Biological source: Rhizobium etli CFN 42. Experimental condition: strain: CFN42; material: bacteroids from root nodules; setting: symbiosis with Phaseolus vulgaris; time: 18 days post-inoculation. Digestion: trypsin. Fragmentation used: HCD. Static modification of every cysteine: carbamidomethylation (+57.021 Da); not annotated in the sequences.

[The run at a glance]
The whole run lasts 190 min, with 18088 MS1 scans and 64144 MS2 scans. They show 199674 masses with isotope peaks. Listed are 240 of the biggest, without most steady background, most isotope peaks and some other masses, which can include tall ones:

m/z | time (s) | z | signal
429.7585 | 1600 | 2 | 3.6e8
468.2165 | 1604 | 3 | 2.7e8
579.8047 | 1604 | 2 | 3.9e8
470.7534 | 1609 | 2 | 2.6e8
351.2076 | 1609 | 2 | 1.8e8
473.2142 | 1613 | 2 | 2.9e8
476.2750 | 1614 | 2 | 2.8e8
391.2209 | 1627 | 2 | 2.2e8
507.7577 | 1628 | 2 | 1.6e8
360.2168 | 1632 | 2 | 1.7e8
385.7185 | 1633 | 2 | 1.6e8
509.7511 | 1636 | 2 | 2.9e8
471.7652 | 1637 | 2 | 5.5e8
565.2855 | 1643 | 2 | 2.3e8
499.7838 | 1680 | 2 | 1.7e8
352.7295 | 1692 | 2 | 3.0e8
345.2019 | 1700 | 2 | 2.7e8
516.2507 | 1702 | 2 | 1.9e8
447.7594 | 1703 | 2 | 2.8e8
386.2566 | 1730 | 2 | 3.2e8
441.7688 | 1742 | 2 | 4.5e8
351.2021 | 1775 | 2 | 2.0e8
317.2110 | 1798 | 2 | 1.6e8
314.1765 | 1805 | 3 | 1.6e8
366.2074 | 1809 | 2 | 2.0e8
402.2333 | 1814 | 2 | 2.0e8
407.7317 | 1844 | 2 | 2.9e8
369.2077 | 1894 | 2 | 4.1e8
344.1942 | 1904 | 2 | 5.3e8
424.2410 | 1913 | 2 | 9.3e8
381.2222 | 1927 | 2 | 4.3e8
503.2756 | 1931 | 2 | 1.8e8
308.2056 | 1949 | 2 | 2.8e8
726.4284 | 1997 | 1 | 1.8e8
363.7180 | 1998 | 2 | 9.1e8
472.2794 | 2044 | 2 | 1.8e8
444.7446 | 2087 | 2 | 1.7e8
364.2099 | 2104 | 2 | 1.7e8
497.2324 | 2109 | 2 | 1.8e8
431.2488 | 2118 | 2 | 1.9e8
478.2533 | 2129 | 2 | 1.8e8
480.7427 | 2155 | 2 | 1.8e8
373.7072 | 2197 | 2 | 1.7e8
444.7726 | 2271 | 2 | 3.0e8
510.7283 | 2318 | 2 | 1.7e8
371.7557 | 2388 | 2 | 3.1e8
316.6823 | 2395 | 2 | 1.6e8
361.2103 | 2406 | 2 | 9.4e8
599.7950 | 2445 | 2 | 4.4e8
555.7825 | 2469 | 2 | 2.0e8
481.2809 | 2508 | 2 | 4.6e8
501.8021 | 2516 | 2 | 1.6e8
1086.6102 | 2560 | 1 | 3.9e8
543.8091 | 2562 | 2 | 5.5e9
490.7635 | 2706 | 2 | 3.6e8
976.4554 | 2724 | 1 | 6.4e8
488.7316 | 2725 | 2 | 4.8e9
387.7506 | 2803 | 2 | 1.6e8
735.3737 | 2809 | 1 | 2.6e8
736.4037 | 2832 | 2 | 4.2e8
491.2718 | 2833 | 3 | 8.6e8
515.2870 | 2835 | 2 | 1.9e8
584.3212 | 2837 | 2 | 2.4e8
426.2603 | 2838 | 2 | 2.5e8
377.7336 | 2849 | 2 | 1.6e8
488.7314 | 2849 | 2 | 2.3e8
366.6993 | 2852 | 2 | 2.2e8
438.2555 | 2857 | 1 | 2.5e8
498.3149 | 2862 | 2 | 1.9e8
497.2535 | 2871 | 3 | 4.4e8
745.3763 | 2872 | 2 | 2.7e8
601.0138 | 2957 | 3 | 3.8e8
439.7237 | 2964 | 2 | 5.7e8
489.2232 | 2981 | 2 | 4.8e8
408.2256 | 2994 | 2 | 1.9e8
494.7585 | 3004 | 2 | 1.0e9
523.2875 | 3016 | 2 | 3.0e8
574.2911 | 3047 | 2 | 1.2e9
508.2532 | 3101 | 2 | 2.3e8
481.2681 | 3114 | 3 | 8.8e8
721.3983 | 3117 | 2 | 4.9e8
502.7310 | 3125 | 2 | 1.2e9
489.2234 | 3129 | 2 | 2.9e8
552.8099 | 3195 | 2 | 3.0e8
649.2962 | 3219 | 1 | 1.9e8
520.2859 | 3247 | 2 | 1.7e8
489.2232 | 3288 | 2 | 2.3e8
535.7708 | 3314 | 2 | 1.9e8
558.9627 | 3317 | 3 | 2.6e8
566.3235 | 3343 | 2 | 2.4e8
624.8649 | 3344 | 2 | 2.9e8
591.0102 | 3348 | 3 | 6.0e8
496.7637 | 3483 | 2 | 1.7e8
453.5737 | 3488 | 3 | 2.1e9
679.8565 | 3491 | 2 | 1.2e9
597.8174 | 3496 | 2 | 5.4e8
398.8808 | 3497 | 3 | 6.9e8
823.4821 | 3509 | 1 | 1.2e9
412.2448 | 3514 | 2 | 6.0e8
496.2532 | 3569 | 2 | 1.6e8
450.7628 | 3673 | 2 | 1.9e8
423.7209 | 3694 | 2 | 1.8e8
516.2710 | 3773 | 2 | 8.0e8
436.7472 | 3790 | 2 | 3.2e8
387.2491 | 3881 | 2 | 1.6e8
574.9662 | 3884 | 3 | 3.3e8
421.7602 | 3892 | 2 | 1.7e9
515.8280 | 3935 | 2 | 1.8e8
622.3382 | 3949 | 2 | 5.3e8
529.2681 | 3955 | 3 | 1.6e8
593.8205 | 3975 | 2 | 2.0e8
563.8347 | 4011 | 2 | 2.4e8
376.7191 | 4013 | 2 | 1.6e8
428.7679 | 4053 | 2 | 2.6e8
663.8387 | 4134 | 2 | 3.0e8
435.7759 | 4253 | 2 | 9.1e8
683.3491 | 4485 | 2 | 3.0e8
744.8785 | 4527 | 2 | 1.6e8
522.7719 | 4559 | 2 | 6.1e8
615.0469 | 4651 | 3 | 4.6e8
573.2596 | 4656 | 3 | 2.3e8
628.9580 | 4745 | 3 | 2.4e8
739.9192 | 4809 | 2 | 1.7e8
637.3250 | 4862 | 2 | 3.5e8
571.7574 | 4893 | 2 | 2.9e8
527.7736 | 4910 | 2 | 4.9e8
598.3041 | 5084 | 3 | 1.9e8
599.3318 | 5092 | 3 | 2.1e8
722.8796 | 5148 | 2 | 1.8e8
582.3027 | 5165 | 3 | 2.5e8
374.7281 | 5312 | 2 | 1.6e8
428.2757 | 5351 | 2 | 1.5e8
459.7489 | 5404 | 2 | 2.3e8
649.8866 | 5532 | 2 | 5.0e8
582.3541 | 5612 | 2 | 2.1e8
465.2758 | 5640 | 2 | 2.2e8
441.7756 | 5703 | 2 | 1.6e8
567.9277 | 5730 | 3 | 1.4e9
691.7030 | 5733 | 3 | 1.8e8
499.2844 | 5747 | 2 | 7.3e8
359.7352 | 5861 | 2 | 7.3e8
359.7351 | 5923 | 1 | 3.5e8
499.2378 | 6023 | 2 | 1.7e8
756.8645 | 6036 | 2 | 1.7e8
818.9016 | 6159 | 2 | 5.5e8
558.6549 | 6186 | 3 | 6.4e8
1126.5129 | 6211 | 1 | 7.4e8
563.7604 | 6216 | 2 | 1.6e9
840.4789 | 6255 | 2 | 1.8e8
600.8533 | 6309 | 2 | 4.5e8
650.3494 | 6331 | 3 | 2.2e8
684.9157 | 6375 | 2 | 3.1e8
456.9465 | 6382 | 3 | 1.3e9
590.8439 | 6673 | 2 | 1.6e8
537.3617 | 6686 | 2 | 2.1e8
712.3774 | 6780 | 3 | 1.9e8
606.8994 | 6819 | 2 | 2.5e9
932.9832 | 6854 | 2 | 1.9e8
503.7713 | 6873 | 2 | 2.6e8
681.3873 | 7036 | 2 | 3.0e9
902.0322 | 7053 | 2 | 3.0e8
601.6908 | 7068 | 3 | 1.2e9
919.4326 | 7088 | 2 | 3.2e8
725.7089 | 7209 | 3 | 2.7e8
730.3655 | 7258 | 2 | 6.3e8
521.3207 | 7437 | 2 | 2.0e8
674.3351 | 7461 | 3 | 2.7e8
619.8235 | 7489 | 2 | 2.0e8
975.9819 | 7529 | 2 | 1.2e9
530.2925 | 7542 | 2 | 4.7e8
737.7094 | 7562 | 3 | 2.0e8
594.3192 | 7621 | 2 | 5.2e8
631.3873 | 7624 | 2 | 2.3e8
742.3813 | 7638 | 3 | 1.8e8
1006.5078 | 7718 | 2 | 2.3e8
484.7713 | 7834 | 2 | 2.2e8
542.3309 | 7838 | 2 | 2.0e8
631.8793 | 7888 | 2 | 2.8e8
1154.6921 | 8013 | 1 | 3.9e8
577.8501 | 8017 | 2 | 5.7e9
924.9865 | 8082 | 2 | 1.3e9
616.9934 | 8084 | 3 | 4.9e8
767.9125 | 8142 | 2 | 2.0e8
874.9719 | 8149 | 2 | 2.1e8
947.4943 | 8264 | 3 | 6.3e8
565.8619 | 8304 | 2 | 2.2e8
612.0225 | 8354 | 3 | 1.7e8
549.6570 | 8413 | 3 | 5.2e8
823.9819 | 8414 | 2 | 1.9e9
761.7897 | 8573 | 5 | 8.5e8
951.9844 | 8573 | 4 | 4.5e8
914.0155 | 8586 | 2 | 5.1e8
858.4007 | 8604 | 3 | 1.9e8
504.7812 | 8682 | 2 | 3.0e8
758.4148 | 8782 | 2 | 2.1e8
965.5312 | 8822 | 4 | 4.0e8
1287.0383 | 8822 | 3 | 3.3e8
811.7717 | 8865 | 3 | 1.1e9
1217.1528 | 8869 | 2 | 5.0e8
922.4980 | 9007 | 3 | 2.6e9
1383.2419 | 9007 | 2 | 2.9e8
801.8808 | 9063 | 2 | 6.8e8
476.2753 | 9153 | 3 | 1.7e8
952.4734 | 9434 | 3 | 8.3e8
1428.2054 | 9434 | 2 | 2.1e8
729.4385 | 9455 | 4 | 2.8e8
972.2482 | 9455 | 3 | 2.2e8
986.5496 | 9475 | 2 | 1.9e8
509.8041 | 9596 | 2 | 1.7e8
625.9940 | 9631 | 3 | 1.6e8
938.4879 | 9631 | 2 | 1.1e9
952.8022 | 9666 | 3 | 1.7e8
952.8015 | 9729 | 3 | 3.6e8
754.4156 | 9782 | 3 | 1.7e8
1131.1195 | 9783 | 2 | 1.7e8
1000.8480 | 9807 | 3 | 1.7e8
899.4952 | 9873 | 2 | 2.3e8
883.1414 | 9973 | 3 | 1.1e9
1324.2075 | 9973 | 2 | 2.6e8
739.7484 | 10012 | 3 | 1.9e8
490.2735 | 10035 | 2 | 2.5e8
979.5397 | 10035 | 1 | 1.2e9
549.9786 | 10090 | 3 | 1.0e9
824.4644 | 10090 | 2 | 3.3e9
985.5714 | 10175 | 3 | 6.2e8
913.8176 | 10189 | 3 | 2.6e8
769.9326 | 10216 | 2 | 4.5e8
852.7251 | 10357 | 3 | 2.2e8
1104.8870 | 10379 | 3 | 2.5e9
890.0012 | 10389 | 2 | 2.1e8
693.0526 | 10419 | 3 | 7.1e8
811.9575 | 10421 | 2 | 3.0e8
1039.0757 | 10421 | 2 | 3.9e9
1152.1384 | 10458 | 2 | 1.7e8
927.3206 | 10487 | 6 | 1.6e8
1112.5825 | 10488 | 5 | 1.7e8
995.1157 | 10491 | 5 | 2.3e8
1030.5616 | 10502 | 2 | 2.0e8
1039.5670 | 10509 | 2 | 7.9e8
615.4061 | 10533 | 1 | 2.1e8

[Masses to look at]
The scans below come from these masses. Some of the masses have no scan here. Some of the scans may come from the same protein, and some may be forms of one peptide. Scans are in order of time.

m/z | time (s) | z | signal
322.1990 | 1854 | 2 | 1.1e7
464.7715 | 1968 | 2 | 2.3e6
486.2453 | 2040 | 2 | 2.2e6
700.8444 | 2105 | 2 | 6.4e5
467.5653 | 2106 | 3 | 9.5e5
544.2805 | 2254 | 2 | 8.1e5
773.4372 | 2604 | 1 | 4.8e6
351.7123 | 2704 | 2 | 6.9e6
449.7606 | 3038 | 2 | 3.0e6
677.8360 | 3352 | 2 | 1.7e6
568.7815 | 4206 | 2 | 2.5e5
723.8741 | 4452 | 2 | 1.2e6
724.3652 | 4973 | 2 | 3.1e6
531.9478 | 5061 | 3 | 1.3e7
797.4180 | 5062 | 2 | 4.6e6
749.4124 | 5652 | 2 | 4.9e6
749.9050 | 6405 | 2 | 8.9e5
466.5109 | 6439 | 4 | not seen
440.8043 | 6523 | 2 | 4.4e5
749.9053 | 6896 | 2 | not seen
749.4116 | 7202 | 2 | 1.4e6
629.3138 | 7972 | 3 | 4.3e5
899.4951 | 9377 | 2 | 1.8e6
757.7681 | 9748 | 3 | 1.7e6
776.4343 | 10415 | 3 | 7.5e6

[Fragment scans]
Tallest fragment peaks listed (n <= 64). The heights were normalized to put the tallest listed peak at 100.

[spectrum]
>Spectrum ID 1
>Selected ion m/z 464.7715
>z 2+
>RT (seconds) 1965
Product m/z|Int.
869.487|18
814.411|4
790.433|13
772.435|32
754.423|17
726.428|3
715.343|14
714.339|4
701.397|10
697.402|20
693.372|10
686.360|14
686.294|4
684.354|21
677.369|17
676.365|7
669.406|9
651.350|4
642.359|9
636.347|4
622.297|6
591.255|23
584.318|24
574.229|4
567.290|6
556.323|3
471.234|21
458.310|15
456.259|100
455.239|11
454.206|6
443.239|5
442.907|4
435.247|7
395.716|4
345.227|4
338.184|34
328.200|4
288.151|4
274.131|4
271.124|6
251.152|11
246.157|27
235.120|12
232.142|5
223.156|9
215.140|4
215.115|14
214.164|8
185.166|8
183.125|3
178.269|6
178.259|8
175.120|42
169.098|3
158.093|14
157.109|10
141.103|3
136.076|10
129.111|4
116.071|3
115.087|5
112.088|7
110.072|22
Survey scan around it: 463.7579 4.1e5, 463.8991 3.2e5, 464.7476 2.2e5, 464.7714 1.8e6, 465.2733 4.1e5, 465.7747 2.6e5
Annotated peaks: [(175.12, "y1 +R"), (232.14, "y2 +G"), (345.23, "y3 +I"), (458.31, "y4 +I"), (701.40, "y6 +NE"), (772.44, "y7 +A"), (471.23, "b4"), (584.32, "b5 +I"), (697.40, "b6 +I"), (754.42, "b7 +G"), (157.11, "y1-H2O"), (158.09, "y1-NH3"), (215.12, "y2-NH3"), (328.20, "y3-NH3"), (454.21, "b4-NH3"), (567.29, "b5-NH3"), (443.24, "a4"), (556.32, "a5"), (669.41, "a6"), (726.43, "a7"), (456.26, "prec-NH3++"), (112.09, "imm R-NH3")]
Proposed peptides: {"RANEIIGR": 0.99}
Source protein: Transcriptional regulator protein, LacI family (RHE_CH02981, Q2K5Y8)

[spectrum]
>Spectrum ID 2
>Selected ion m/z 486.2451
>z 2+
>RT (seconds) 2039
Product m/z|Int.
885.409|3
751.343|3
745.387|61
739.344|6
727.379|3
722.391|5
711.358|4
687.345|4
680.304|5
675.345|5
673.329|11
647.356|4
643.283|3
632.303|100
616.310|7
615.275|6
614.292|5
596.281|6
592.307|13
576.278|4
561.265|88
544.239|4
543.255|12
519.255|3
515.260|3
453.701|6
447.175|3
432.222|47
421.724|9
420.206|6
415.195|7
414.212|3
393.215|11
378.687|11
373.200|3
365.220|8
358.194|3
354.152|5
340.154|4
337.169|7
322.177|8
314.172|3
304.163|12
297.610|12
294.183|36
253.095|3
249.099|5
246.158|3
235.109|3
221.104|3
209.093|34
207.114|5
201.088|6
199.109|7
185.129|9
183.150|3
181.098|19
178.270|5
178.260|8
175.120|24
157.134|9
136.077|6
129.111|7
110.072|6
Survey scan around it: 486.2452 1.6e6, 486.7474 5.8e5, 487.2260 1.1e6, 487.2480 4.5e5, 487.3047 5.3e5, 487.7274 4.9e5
Annotated peaks: [(175.12, "y1 +R"), (304.16, "y2 +E"), (432.22, "y3 +Q"), (561.27, "y4 +E"), (632.30, "y5 +A"), (745.39, "y6 +L"), (373.20, "y6++"), (421.72, "y7++ +P"), (414.21, "y3-H2O"), (415.20, "y3-NH3"), (543.26, "y4-H2O"), (544.24, "y4-NH3"), (614.29, "y5-H2O"), (615.28, "y5-NH3"), (727.38, "y6-H2O"), (209.09, "b2-H2O"), (322.18, "b3-H2O"), (393.22, "b4-H2O"), (199.11, "a2"), (157.13, "internal LA-CO"), (185.13, "internal LA"), (201.09, "internal AE"), (314.17, "internal LAE")]
Proposed peptides: {"EPLAEQER": 0.99}
Source protein: Transcriptional regulator protein, LacI family (RHE_CH02981, Q2K5Y8)

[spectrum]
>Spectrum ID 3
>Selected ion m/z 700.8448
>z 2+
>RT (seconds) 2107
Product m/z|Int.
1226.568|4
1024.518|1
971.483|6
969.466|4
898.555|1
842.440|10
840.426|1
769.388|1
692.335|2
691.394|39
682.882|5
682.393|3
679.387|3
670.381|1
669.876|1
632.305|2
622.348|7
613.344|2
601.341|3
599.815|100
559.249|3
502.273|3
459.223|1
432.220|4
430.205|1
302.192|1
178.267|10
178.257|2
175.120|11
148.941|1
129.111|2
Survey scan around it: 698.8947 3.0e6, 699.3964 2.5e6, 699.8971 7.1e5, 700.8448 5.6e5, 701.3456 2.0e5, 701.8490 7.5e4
Against scan 2, this peptide measures about 429.20 Da heavier. Recurring here: scan 2's y1, y3 and y5.
Annotated peaks: [(175.12, "y1 +R"), (432.22, "y3 +QE"), (632.31, "y5 +AE"), (842.44, "y7 +PL"), (971.48, "y8 +E"), (599.82, "y10++ +AR"), (430.21, "b4"), (559.25, "b5 +E"), (769.39, "b7 +PL"), (840.43, "b8 +A"), (969.47, "b9 +E"), (1226.57, "b11 +QE"), (692.34, "prec-NH3++")]
Proposed peptides: {"SDAREPLAEQER": 0.99}
Source protein: Transcriptional regulator protein, LacI family (RHE_CH02981, Q2K5Y8)

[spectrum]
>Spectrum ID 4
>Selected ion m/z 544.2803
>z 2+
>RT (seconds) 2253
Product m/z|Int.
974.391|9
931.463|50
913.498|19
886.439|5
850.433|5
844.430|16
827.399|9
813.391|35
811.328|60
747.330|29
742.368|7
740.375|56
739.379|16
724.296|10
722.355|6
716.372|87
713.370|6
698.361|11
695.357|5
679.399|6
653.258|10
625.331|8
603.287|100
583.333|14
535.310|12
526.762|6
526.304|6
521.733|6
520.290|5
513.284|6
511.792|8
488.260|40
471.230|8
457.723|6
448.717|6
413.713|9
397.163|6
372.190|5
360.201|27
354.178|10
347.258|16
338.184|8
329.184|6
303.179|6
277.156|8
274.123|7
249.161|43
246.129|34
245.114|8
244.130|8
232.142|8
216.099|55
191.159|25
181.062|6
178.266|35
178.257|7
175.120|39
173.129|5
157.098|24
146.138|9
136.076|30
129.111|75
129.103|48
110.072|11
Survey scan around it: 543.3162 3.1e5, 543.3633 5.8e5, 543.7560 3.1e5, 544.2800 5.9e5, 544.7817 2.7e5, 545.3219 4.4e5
Annotated peaks: [(175.12, "y1 +R"), (232.14, "y2 +G"), (303.18, "y3 +A"), (360.20, "y4 +G"), (488.26, "y5 +Q"), (603.29, "y6 +D"), (716.37, "y7 +I"), (844.43, "y8 +Q"), (931.46, "y9 +S"), (157.10, "b2 +GV"), (244.13, "b3 +S"), (372.19, "b4 +Q"), (471.23, "y5-NH3"), (698.36, "y7-H2O"), (827.40, "y8-NH3"), (413.71, "y8-H2O++"), (457.72, "y9-NH3++"), (354.18, "b4-H2O"), (129.10, "a2"), (216.10, "internal SQ"), (329.18, "internal SQI")]
Proposed peptides: {"GVSQIDQGAGR": 0.99}
Source protein: Probable 5`-nucleotidase protein (RHE_CH03555, Q2K4C5)

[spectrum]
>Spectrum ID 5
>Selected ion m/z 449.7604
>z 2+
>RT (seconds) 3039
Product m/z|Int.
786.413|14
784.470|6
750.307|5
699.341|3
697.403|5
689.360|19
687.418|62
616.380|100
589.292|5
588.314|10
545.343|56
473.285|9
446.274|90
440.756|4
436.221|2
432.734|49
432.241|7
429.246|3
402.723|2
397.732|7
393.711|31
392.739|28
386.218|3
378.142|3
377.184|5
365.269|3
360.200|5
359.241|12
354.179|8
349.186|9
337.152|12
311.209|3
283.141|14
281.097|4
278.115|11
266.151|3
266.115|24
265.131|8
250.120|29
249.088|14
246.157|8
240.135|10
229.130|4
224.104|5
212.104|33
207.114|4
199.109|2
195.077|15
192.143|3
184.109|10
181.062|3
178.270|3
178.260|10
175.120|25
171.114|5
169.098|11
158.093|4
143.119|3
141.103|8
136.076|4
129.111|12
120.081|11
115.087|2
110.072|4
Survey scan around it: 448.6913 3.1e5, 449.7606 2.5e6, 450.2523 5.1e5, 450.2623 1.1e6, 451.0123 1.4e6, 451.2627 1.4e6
Annotated peaks: [(175.12, "y1 +R"), (246.16, "y2 +A"), (359.24, "y3 +L"), (446.27, "y4 +S"), (545.34, "y5 +V"), (616.38, "y6 +A"), (687.42, "y7 +A"), (784.47, "y8 +P"), (392.74, "y8++"), (212.10, "b2 +NP"), (283.14, "b3 +A"), (354.18, "b4 +A"), (158.09, "y1-NH3"), (229.13, "y2-NH3"), (429.25, "y4-NH3"), (195.08, "b2-NH3"), (265.13, "b3-H2O"), (266.12, "b3-NH3"), (337.15, "b4-NH3"), (436.22, "b5-NH3"), (184.11, "a2"), (440.76, "prec-H2O++"), (141.10, "internal PA-CO"), (143.12, "internal AV-CO"), (169.10, "internal PA"), (171.11, "internal AV"), (240.14, "internal PAA")]
Proposed peptides: {"NPAAVSLAR": 0.99}
Source protein: Transcriptional regulator protein, LacI family (RHE_CH02981, Q2K5Y8)

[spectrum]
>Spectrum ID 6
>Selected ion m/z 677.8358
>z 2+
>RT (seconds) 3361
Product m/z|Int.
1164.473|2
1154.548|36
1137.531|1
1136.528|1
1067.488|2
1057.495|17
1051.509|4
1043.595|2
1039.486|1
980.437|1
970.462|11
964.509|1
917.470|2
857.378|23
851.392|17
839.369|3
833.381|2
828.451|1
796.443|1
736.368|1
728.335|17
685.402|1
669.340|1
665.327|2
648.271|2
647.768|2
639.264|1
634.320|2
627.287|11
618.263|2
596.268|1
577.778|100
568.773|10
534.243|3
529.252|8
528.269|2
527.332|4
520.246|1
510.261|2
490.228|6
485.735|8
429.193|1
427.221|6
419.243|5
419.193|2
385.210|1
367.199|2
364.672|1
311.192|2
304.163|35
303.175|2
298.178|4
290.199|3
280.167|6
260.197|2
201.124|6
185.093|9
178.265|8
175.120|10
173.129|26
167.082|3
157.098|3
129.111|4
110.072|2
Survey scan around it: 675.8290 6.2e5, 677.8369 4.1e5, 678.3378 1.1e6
Annotated peaks: [(175.12, "y1 +R"), (304.16, "y2 +E"), (419.19, "y3 +D"), (490.23, "y4 +A"), (627.29, "y5 +H"), (728.34, "y6 +T"), (364.67, "y6++"), (857.38, "y7 +E"), (429.19, "y7++"), (970.46, "y8 +I"), (485.74, "y8++"), (1057.50, "y9 +S"), (529.25, "y9++"), (1154.55, "y10 +P"), (577.78, "y10++"), (634.32, "y11++ +L"), (201.12, "b2 +SL"), (298.18, "b3 +P"), (385.21, "b4 +S"), (1051.51, "b10"), (839.37, "y7-H2O"), (1039.49, "y9-H2O"), (520.25, "y9-H2O++"), (1136.53, "y10-H2O"), (1137.53, "y10-NH3"), (568.77, "y10-H2O++"), (280.17, "b3-H2O"), (367.20, "b4-H2O"), (173.13, "a2"), (157.10, "internal PS-CO"), (167.08, "internal PS-H2O"), (185.09, "internal PS"), (427.22, "internal PSIE"), (528.27, "internal PSIET"), (665.33, "internal PSIETH"), (110.07, "imm H")]
Proposed peptides: {"SLPSIETHADER": 0.99}
Source protein: Transcriptional regulator protein, LacI family (RHE_CH02981, Q2K5Y8)

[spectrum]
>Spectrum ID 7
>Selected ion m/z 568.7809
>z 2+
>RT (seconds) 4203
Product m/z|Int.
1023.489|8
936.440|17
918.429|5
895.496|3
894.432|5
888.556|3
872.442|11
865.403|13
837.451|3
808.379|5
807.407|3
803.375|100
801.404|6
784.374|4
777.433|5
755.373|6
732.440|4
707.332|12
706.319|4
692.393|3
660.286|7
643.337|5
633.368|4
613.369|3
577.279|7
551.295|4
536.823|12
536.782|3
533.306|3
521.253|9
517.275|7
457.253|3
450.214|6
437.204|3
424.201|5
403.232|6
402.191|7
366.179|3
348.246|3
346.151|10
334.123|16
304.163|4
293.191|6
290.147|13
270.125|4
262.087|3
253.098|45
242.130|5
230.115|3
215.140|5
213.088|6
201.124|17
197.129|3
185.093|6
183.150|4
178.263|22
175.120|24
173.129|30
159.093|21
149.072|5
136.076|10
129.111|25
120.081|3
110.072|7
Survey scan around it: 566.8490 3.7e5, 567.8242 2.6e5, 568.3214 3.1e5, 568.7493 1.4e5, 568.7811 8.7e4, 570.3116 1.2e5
Annotated peaks: [(175.12, "y1 +R"), (450.21, "y3 +M[Oxidation]Q"), (521.25, "y4 +A"), (707.33, "y5 +W"), (808.38, "y6 +T"), (865.40, "y7 +G"), (936.44, "y8 +A"), (201.12, "b2 +SL"), (457.25, "y4-CH4SO"), (643.34, "y5-CH4SO"), (801.40, "y7-CH4SO"), (424.20, "y7-H2O++"), (872.44, "y8-CH4SO"), (918.43, "y8-H2O"), (173.13, "a2"), (536.78, "prec-CH4SO++"), (230.12, "internal AGT"), (159.09, "imm W")]
Proposed peptides: {"SLAGTWAM[Oxidation]QR": 0.99}
Source protein: Metalloprotease inhibitor (Transcriptional regulator) protein (RHE_CH01654, Q2K9N4)

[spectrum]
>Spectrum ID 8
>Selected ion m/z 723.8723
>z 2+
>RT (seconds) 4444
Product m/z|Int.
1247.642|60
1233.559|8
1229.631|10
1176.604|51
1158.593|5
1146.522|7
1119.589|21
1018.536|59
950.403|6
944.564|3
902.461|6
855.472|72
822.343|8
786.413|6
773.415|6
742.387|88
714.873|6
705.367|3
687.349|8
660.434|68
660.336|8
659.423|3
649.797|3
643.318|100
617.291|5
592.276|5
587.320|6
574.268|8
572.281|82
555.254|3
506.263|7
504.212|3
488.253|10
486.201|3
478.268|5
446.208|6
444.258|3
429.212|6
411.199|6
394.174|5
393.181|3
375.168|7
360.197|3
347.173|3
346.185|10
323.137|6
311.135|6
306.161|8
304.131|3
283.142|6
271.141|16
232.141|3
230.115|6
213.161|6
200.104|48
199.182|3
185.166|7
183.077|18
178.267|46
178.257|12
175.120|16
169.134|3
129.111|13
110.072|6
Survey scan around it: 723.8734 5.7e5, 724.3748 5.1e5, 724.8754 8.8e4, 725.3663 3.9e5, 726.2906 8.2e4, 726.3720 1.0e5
Annotated peaks: [(175.12, "y1 +R"), (232.14, "y2 +G"), (346.19, "y3 +N"), (572.28, "y5 +PE"), (643.32, "y6 +A"), (742.39, "y7 +V"), (855.47, "y8 +L"), (1018.54, "y9 +Y"), (1119.59, "y10 +T"), (1176.60, "y11 +G"), (1247.64, "y12 +A"), (200.10, "b2 +AQ"), (271.14, "b3 +A"), (429.21, "b5 +GT"), (592.28, "b6 +Y"), (705.37, "b7 +L"), (555.25, "y5-NH3"), (1158.59, "y11-H2O"), (1229.63, "y12-H2O"), (183.08, "b2-NH3"), (311.14, "b4-NH3"), (411.20, "b5-H2O"), (574.27, "b6-H2O"), (687.35, "b7-H2O"), (786.41, "b8-H2O"), (714.87, "prec-H2O++"), (230.12, "internal AGT"), (393.18, "internal AGTY")]
Proposed peptides: {"AQAGTYLVAPENGR": 0.99}
Source protein: Metalloprotease inhibitor (Transcriptional regulator) protein (RHE_CH01654, Q2K9N4)
Apparently also in the isolation window: IVSPVQANESDMR [z=2] - b2 213.16, y2 306.16, y7 822.34, y8 950.40, y10 1146.52, y11 1233.56

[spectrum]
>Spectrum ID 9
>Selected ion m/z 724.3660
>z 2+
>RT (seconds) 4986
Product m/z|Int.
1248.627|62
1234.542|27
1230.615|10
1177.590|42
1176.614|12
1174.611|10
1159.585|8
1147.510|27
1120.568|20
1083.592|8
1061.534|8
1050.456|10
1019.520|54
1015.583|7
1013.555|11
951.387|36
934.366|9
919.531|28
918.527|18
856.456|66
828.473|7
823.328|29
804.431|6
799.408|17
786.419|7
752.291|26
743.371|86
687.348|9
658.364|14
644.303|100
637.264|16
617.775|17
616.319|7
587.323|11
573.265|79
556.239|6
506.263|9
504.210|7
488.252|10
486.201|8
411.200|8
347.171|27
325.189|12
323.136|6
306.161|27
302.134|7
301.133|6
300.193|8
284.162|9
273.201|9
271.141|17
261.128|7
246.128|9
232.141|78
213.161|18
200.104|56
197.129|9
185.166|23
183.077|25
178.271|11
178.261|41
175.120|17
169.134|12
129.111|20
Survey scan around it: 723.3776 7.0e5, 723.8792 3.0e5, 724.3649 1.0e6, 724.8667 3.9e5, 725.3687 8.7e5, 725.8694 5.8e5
Relative to scan 8, this peptide measures about 0.99 Da heavier. Shared peaks include that scan's b2, b3, y1 and y2. Shifted by that mass: that scan's y3 to 347.17, y5 to 573.27, y6 to 644.30, y7 to 743.37, y8 to 856.46.
Annotated peaks: [(175.12, "y1 +R"), (232.14, "y2 +G"), (347.17, "y3 +N[Deamidated]"), (573.27, "y5 +PE"), (644.30, "y6 +A"), (743.37, "y7 +V"), (856.46, "y8 +L"), (1019.52, "y9 +Y"), (1120.57, "y10 +T"), (1177.59, "y11 +G"), (1248.63, "y12 +A"), (200.10, "b2 +AQ"), (271.14, "b3 +A"), (804.43, "b8"), (556.24, "y5-NH3"), (1159.59, "y11-H2O"), (1230.62, "y12-H2O"), (183.08, "b2-NH3"), (411.20, "b5-H2O"), (687.35, "b7-H2O"), (786.42, "b8-H2O"), (185.17, "internal LV-CO"), (213.16, "internal LV")]
Proposed peptides: {"AQAGTYLVAPEN[Deamidated]GR": 0.99}
Source protein: Metalloprotease inhibitor (Transcriptional regulator) protein (RHE_CH01654, Q2K9N4)

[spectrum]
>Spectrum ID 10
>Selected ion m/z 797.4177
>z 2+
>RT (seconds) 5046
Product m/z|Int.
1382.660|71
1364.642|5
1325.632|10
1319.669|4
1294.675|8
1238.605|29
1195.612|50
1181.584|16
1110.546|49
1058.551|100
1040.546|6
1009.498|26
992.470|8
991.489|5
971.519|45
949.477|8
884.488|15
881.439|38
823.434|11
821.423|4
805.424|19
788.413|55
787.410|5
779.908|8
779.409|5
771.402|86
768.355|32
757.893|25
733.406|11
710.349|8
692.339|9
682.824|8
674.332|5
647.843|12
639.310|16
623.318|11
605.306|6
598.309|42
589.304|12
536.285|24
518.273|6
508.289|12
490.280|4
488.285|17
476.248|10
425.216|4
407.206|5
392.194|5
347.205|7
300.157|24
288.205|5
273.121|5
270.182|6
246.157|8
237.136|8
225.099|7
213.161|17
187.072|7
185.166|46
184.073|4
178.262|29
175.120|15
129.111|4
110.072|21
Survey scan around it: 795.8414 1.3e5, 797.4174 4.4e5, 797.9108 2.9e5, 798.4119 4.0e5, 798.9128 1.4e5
Annotated peaks: [(175.12, "y1 +R"), (246.16, "y2 +A"), (488.29, "y4 +EL"), (771.40, "y7 +PAD"), (884.49, "y8 +I"), (971.52, "y9 +S"), (1058.55, "y10 +S"), (1195.61, "y11 +H"), (598.31, "y11++"), (1294.68, "y12 +V"), (647.84, "y12++"), (187.07, "b2 +EG"), (300.16, "b3 +I"), (536.29, "b5 +VH"), (623.32, "b6 +S"), (710.35, "b7 +S"), (823.43, "b8 +I"), (1040.55, "y10-H2O"), (589.30, "y11-H2O++"), (518.27, "b5-H2O"), (605.31, "b6-H2O"), (692.34, "b7-H2O"), (805.42, "b8-H2O"), (508.29, "a5"), (788.41, "prec-H2O++"), (225.10, "internal HS"), (237.14, "internal VH"), (425.22, "internal HSSI"), (110.07, "imm H")]
Proposed peptides: {"EGIVHSSIPADELAR": 0.99}
Source protein: Hypothetical conserved protein (RHE_CH02248, Q2K808)
Apparently also in the isolation window: LVGSGATQIEYETAR [z=2] - b2 213.16, b3 270.18, y3 347.21, y4 476.25, y5 639.31, y6 768.36, y7 881.44, y8 1009.50, y9 1110.55, y10 1181.58, y11 1238.61, y12 1325.63, y13 1382.66

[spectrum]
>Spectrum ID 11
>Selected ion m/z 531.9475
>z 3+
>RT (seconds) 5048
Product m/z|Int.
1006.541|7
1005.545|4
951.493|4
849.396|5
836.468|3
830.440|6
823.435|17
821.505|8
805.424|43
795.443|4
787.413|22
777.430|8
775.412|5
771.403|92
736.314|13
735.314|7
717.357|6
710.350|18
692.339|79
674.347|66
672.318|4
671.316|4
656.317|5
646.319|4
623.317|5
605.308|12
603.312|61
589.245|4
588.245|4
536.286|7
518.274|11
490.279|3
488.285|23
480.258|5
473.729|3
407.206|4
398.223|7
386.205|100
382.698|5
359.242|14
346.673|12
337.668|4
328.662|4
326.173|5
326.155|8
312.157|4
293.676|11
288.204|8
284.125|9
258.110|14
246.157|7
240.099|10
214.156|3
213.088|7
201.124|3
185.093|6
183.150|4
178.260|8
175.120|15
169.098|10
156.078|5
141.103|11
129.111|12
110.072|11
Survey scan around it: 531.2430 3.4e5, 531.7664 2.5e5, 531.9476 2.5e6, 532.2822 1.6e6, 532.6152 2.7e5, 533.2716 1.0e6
The same neutral mass as scan 10, at another charge and at about the same time. Shared peaks include scan 10's b5, b6, b7, b8, y1, y2, y4 and y7.
Annotated peaks: [(175.12, "y1 +R"), (246.16, "y2 +A"), (359.24, "y3 +L"), (488.29, "y4 +E"), (603.31, "y5 +D"), (674.35, "y6 +A"), (771.40, "y7 +P"), (386.21, "y7++"), (536.29, "b5"), (623.32, "b6 +S"), (710.35, "b7 +S"), (823.44, "b8 +I"), (518.27, "b5-H2O"), (605.31, "b6-H2O"), (692.34, "b7-H2O"), (346.67, "b7-H2O++"), (805.42, "b8-H2O"), (795.44, "a8"), (141.10, "internal PA-CO"), (169.10, "internal PA"), (201.12, "internal SI"), (284.13, "internal PAD"), (110.07, "imm H")]
Proposed peptides: {"EGIVHSSIPADELAR": 0.99}
Source protein: Hypothetical conserved protein (RHE_CH02248, Q2K808)

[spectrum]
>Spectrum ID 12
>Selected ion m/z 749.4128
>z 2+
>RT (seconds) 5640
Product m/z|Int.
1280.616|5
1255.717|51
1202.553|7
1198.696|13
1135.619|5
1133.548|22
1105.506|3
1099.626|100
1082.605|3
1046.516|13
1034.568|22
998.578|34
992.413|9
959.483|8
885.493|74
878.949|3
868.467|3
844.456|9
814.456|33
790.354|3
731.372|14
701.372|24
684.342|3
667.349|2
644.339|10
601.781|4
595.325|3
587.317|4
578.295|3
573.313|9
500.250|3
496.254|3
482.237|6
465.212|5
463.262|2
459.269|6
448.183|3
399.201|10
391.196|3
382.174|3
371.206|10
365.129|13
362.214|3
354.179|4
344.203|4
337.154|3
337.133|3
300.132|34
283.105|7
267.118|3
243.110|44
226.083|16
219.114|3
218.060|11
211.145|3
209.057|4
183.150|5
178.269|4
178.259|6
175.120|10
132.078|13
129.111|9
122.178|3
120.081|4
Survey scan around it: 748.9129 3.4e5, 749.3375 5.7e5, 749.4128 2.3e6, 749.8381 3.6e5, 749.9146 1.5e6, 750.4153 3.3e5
Annotated peaks: [(175.12, "y1 +R"), (459.27, "y5"), (573.31, "y6 +N"), (701.37, "y7 +Q"), (814.46, "y8 +I"), (885.49, "y9 +A"), (998.58, "y10 +I"), (1099.63, "y11 +T"), (1198.70, "y12 +V"), (1255.72, "y13 +G"), (243.11, "b2 +NQ"), (300.13, "b3 +G"), (399.20, "b4 +V"), (500.25, "b5 +T"), (684.34, "y7-NH3"), (868.47, "y9-NH3"), (1082.61, "y11-NH3"), (226.08, "b2-NH3"), (283.11, "b3-NH3"), (382.17, "b4-NH3"), (482.24, "b5-H2O"), (595.33, "b6-H2O"), (667.35, "b7-NH3"), (371.21, "a4")]
Proposed peptides: {"NQGVTIAIQNGGGLR": 0.99}
Source protein: Probable 5`-nucleotidase protein (RHE_CH03555, Q2K4C5)

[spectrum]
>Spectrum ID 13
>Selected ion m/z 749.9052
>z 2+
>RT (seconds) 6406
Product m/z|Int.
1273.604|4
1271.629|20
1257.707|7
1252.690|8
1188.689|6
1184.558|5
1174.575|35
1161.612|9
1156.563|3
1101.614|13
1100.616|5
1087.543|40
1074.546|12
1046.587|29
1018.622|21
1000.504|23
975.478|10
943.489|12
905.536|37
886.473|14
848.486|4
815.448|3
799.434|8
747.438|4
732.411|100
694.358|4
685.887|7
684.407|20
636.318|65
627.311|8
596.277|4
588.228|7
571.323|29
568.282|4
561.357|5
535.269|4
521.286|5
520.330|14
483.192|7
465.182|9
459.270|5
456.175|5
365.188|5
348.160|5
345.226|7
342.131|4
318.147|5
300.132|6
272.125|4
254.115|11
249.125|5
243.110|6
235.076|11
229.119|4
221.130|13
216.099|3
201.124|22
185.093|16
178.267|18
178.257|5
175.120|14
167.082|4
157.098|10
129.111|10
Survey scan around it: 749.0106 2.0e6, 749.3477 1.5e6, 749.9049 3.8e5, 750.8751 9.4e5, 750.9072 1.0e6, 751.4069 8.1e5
Against scan 12, this peptide measures about 0.98 Da heavier. The peaks in common include that scan's b2, b3, y1 and y5. Shifted by that mass: scan 12's y8 to 815.45, y9 to 886.47, y11 to 1100.62.
Annotated peaks: [(175.12, "y1 +R"), (345.23, "y3 +GL"), (459.27, "y5 +GG"), (815.45, "y8 +IQN[Deamidated]"), (886.47, "y9 +A"), (1100.62, "y11 +TI"), (243.11, "b2 +NQ"), (300.13, "b3 +G")]
Proposed peptides: {"NQGVTIAIQN[Deamidated]GGGLR": 0.55, "NQGVTIAIQ[Deamidated]NGGGLR": 0.10}
Source protein: Probable 5`-nucleotidase protein (RHE_CH03555, Q2K4C5), if the peptide is right

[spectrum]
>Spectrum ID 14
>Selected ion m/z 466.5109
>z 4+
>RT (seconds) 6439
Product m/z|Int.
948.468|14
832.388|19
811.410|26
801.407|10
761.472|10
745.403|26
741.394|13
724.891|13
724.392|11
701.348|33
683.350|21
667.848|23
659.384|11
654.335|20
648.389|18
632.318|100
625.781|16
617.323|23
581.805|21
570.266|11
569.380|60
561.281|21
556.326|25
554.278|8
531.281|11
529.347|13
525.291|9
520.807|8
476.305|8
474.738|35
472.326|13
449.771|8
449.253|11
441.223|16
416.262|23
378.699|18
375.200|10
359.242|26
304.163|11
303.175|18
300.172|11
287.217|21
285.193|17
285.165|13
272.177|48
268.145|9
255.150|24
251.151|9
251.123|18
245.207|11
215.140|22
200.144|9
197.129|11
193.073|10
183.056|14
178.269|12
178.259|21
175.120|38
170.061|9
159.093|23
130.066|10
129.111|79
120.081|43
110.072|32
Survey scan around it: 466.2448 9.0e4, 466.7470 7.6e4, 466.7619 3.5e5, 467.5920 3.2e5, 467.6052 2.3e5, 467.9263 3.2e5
Annotated peaks: none
Proposed peptides: unidentified

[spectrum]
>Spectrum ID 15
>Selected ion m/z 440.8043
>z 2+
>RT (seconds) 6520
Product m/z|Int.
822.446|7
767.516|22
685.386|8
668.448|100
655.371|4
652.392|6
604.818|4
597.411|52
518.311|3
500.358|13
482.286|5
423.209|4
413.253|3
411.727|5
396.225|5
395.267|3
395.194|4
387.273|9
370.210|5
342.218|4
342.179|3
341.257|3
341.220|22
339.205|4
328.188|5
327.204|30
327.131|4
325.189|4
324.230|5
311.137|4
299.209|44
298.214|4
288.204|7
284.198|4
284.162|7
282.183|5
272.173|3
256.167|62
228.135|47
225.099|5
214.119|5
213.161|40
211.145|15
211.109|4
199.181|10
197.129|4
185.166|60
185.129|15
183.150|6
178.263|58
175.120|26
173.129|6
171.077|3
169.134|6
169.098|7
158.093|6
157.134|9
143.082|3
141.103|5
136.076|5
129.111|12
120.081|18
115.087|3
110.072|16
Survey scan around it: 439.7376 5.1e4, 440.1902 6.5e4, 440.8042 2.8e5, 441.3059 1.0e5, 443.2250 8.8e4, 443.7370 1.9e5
Annotated peaks: [(175.12, "y1 +R"), (288.20, "y2 +L"), (387.27, "y3 +V"), (500.36, "y4 +L"), (597.41, "y5 +P"), (299.21, "y5++"), (668.45, "y6 +A"), (767.52, "y7 +V"), (213.16, "b2 +IV"), (284.20, "b3 +A"), (158.09, "y1-NH3"), (185.17, "a2"), (141.10, "internal AP-CO"), (169.10, "internal AP"), (183.15, "internal PL-CO"), (211.15, "internal PL"), (282.18, "internal APL")]
Proposed peptides: {"IVAPLVLR": 0.99}
Source protein: Octopine ABC transporter, permease protein (occQch, Q2K8B1)

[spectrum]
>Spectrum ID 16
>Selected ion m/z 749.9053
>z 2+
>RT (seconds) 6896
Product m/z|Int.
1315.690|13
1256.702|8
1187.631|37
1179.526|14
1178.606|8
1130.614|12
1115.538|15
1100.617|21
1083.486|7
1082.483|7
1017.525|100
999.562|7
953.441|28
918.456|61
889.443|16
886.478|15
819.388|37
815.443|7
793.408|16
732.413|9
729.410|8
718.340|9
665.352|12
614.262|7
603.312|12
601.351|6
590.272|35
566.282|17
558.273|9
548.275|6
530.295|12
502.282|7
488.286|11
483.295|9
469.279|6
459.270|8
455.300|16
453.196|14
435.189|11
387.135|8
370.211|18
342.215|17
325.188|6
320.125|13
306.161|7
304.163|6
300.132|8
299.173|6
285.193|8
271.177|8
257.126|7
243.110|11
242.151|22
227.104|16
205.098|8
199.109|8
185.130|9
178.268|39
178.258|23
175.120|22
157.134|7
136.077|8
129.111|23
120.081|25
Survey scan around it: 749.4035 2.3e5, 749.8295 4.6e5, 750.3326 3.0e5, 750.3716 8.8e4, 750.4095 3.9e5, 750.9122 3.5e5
Compared with scan 12, the neutral mass is about 0.99 Da heavier. The peaks in common include that scan's b2, b3, y1 and y5. Moved by the same mass: scan 12's y8 to 815.44, y9 to 886.48, y10 to 999.56, y11 to 1100.62, y13 to 1256.70.
Annotated peaks: [(175.12, "y1 +R"), (459.27, "y5"), (815.44, "y8 +IQN[Deamidated]"), (886.48, "y9 +A"), (999.56, "y10 +I"), (1100.62, "y11 +T"), (1256.70, "y13 +GV"), (243.11, "b2 +NQ"), (300.13, "b3 +G"), (271.18, "y2-NH3")]
Proposed peptides: {"NQGVTIAIQN[Deamidated]GGGLR": 0.75, "NQGVTIAIQ[Deamidated]NGGGLR": 0.10}
Source protein: Probable 5`-nucleotidase protein (RHE_CH03555, Q2K4C5)

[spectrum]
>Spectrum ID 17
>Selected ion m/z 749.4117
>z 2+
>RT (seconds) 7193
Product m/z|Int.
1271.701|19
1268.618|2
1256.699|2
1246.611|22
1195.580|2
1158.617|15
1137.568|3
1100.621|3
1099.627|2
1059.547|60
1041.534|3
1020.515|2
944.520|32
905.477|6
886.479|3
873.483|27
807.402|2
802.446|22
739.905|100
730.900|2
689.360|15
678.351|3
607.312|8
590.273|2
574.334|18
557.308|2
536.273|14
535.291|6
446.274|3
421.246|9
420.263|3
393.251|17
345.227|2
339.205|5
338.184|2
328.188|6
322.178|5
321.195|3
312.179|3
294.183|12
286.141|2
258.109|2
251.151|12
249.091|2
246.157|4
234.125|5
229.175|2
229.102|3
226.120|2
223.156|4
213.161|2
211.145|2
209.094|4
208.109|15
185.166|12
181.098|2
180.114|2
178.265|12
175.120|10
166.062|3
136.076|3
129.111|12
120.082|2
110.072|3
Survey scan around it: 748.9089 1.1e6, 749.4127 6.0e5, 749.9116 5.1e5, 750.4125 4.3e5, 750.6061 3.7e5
Annotated peaks: [(175.12, "y1 +R"), (246.16, "y2 +A"), (345.23, "y3 +V"), (446.27, "y4 +T"), (574.33, "y5 +Q"), (689.36, "y6 +D"), (802.45, "y7 +L"), (873.48, "y8 +A"), (944.52, "y9 +A"), (1059.55, "y10 +D"), (1158.62, "y11 +V"), (1271.70, "y12 +L"), (226.12, "b2 +QP"), (339.21, "b3 +L"), (557.31, "y5-NH3"), (1041.53, "y10-H2O"), (208.11, "b2-H2O"), (209.09, "b2-NH3"), (321.20, "b3-H2O"), (322.18, "b3-NH3"), (420.26, "b4-H2O"), (421.25, "b4-NH3"), (535.29, "b5-H2O"), (536.27, "b5-NH3"), (607.31, "b6-NH3"), (678.35, "b7-NH3"), (905.48, "b9-H2O"), (739.91, "prec-H2O++"), (185.17, "internal LV-CO"), (211.15, "internal PL"), (213.16, "internal LV"), (258.11, "internal DAA"), (286.14, "internal VDA"), (328.19, "internal LVD")]
Proposed peptides: {"QPLVDAALDQTVAR at M+1": 0.90}
Source protein: Probable isochorismatase protein (RHE_CH02341, Q2K7R5)

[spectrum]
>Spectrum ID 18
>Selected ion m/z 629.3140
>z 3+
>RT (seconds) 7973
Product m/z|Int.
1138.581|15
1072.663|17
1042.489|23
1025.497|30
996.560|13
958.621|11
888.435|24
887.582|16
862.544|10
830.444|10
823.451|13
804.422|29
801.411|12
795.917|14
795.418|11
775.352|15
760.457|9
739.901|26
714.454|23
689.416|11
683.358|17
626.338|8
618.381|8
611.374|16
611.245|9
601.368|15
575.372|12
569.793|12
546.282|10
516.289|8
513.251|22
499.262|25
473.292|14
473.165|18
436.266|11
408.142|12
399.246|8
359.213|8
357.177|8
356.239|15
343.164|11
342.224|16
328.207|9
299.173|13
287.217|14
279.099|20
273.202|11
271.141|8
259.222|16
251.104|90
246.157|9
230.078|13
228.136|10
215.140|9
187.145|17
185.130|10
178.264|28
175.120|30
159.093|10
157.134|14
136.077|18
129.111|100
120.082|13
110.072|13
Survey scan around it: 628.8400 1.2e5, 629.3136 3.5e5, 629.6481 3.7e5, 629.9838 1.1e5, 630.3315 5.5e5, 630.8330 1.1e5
Annotated peaks: [(175.12, "y1 +R"), (546.28, "y4 +FHS"), (775.35, "y6 +ND"), (888.44, "y7 +I"), (1025.50, "y8 +H"), (513.25, "y8++"), (1138.58, "y9 +L"), (569.79, "y9++"), (626.34, "y10++ +I"), (683.36, "y11++ +N"), (739.90, "y12++ +L"), (804.42, "y13++ +E"), (279.10, "b2 +DY"), (408.14, "b3 +E"), (795.42, "y13-H2O++"), (795.92, "y13-NH3++"), (251.10, "a2"), (343.16, "internal IND"), (357.18, "internal ELN"), (110.07, "imm H"), (120.08, "imm F"), (136.08, "imm Y")]
Proposed peptides: {"DYELNILHINDFHSR": 0.99}
Source protein: Probable 5`-nucleotidase protein (RHE_CH03555, Q2K4C5)

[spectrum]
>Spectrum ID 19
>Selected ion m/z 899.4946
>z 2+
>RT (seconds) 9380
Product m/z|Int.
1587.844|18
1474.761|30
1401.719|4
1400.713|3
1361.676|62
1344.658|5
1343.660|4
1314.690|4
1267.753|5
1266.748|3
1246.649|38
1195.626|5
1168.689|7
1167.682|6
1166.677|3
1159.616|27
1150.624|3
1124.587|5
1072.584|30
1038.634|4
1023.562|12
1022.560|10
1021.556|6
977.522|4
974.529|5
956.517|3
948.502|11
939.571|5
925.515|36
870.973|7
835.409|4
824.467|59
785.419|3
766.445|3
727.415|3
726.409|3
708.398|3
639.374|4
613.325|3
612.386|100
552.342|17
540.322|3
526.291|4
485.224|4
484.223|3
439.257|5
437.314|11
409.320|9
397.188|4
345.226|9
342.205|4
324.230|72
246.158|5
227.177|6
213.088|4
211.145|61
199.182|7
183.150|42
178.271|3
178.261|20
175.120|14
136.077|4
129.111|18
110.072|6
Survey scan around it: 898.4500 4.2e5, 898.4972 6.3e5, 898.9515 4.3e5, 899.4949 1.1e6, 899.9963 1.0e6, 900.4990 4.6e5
Annotated peaks: [(175.12, "y1 +R"), (246.16, "y2 +A"), (345.23, "y3 +V"), (612.39, "y6 +PAV"), (727.42, "y7 +D"), (824.47, "y8 +P"), (925.52, "y9 +T"), (1072.58, "y10 +F"), (1159.62, "y11 +S"), (1246.65, "y12 +S"), (1361.68, "y13 +D"), (1474.76, "y14 +I"), (1587.84, "y15 +L"), (211.15, "b2 +PI"), (324.23, "b3 +L"), (437.31, "b4 +I"), (552.34, "b5 +D"), (639.37, "b6 +S"), (726.41, "b7 +S"), (974.53, "b9 +FT"), (1343.66, "y13-H2O"), (1344.66, "y13-NH3"), (785.42, "y15-H2O++"), (708.40, "b7-H2O"), (956.52, "b9-H2O"), (183.15, "a2"), (409.32, "a4"), (199.18, "internal IL-CO"), (213.09, "internal PD"), (227.18, "internal IL"), (342.21, "internal LID")]
Proposed peptides: {"PILIDSSFTPDPAVVAR": 0.99}
Source protein: Probable 5`-nucleotidase protein (RHE_CH03555, Q2K4C5)

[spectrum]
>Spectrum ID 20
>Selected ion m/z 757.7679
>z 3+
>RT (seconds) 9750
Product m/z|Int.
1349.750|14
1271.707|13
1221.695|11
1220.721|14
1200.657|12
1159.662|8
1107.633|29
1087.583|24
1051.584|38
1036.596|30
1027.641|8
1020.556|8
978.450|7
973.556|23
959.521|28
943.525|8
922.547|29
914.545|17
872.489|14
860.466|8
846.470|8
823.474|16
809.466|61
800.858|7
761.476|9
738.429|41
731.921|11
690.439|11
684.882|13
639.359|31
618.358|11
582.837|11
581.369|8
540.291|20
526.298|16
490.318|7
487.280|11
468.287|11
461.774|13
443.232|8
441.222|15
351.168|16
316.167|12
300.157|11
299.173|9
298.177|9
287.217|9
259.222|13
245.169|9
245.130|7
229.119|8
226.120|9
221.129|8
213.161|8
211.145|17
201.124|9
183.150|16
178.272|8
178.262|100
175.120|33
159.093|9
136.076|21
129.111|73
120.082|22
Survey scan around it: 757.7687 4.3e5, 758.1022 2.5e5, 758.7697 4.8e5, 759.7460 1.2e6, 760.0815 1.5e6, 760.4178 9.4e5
Annotated peaks: [(175.12, "y1 +R"), (441.22, "y3 +HE"), (540.29, "y4 +V"), (639.36, "y5 +V"), (738.43, "y6 +V"), (809.47, "y7 +A"), (1036.60, "y9 +NL"), (1107.63, "y10 +A"), (1220.72, "y11 +L"), (211.15, "b2 +IP"), (581.37, "b6"), (823.47, "b9 +GAN"), (922.55, "b10 +V"), (1051.58, "b11 +E"), (1349.75, "b14 +LAN"), (183.15, "a2"), (298.18, "internal PLS"), (299.17, "internal LAN"), (468.29, "internal PLSAV")]
Proposed peptides: {"IPLSAVGANVELANLAVVVHER": 0.99}
Source protein: Transcriptional regulator protein, LacI family (RHE_CH02981, Q2K5Y8)

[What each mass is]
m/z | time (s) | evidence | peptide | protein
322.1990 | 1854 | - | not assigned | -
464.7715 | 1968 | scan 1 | RANEIIGR | Transcriptional regulator protein, LacI family (Q2K5Y8)
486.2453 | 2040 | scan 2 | EPLAEQER | Transcriptional regulator protein, LacI family (Q2K5Y8)
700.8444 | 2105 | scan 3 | SDAREPLAEQER | Transcriptional regulator protein, LacI family (Q2K5Y8)
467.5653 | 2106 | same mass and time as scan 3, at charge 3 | SDAREPLAEQER | Transcriptional regulator protein, LacI family (Q2K5Y8)
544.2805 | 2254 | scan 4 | GVSQIDQGAGR | Probable 5`-nucleotidase protein (Q2K4C5)
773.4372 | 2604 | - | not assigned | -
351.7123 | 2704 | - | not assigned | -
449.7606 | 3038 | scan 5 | NPAAVSLAR | Transcriptional regulator protein, LacI family (Q2K5Y8)
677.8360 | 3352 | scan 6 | SLPSIETHADER | Transcriptional regulator protein, LacI family (Q2K5Y8)
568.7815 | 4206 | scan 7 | SLAGTWAM[Oxidation]QR | Metalloprotease inhibitor (Transcriptional regulator) protein (Q2K9N4)
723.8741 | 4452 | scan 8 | AQAGTYLVAPENGR | Metalloprotease inhibitor (Transcriptional regulator) protein (Q2K9N4)
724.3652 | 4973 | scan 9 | AQAGTYLVAPEN[Deamidated]GR | Metalloprotease inhibitor (Transcriptional regulator) protein (Q2K9N4)
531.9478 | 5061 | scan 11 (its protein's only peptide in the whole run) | EGIVHSSIPADELAR | Hypothetical conserved protein (Q2K808) (rests on one peptide)
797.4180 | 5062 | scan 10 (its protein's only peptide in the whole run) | EGIVHSSIPADELAR | Hypothetical conserved protein (Q2K808) (rests on one peptide)
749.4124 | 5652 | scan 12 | NQGVTIAIQNGGGLR | Probable 5`-nucleotidase protein (Q2K4C5)
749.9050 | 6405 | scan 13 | NQGVTIAIQN[Deamidated]GGGLR (uncertain) | Probable 5`-nucleotidase protein (Q2K4C5), if the peptide is right
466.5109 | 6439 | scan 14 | not assigned | -
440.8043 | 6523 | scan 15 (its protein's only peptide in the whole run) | IVAPLVLR | occQch (rests on one peptide)
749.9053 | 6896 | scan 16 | NQGVTIAIQN[Deamidated]GGGLR (site uncertain) | Probable 5`-nucleotidase protein (Q2K4C5)
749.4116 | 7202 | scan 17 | QPLVDAALDQTVAR at M+1 | Probable isochorismatase protein (Q2K7R5)
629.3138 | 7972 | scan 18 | DYELNILHINDFHSR | Probable 5`-nucleotidase protein (Q2K4C5)
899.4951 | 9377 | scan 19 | PILIDSSFTPDPAVVAR | Probable 5`-nucleotidase protein (Q2K4C5)
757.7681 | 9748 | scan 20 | IPLSAVGANVELANLAVVVHER | Transcriptional regulator protein, LacI family (Q2K5Y8)
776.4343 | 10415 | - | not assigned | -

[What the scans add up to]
- Scans 1, 2, 3, 5, 6 and 20: 6 peptides of Transcriptional regulator protein, LacI family (RHE_CH02981, Q2K5Y8). These scans cover residues 49-57, 222-241, 261-282 and 318-329 of its 340 residues.
- Scans 4, 12, 16, 18 and 19: 4 peptides of Probable 5`-nucleotidase protein (RHE_CH03555, Q2K4C5). These scans cover residues 25-39, 305-321, 372-386 and 426-436 of its 668 residues. Scan 13 may belong here too.
- Scans 7, 8 and 9: 2 peptides of Metalloprotease inhibitor (Transcriptional regulator) protein (RHE_CH01654, Q2K9N4). These scans cover residues 33-46 and 137-146 of its 230 residues.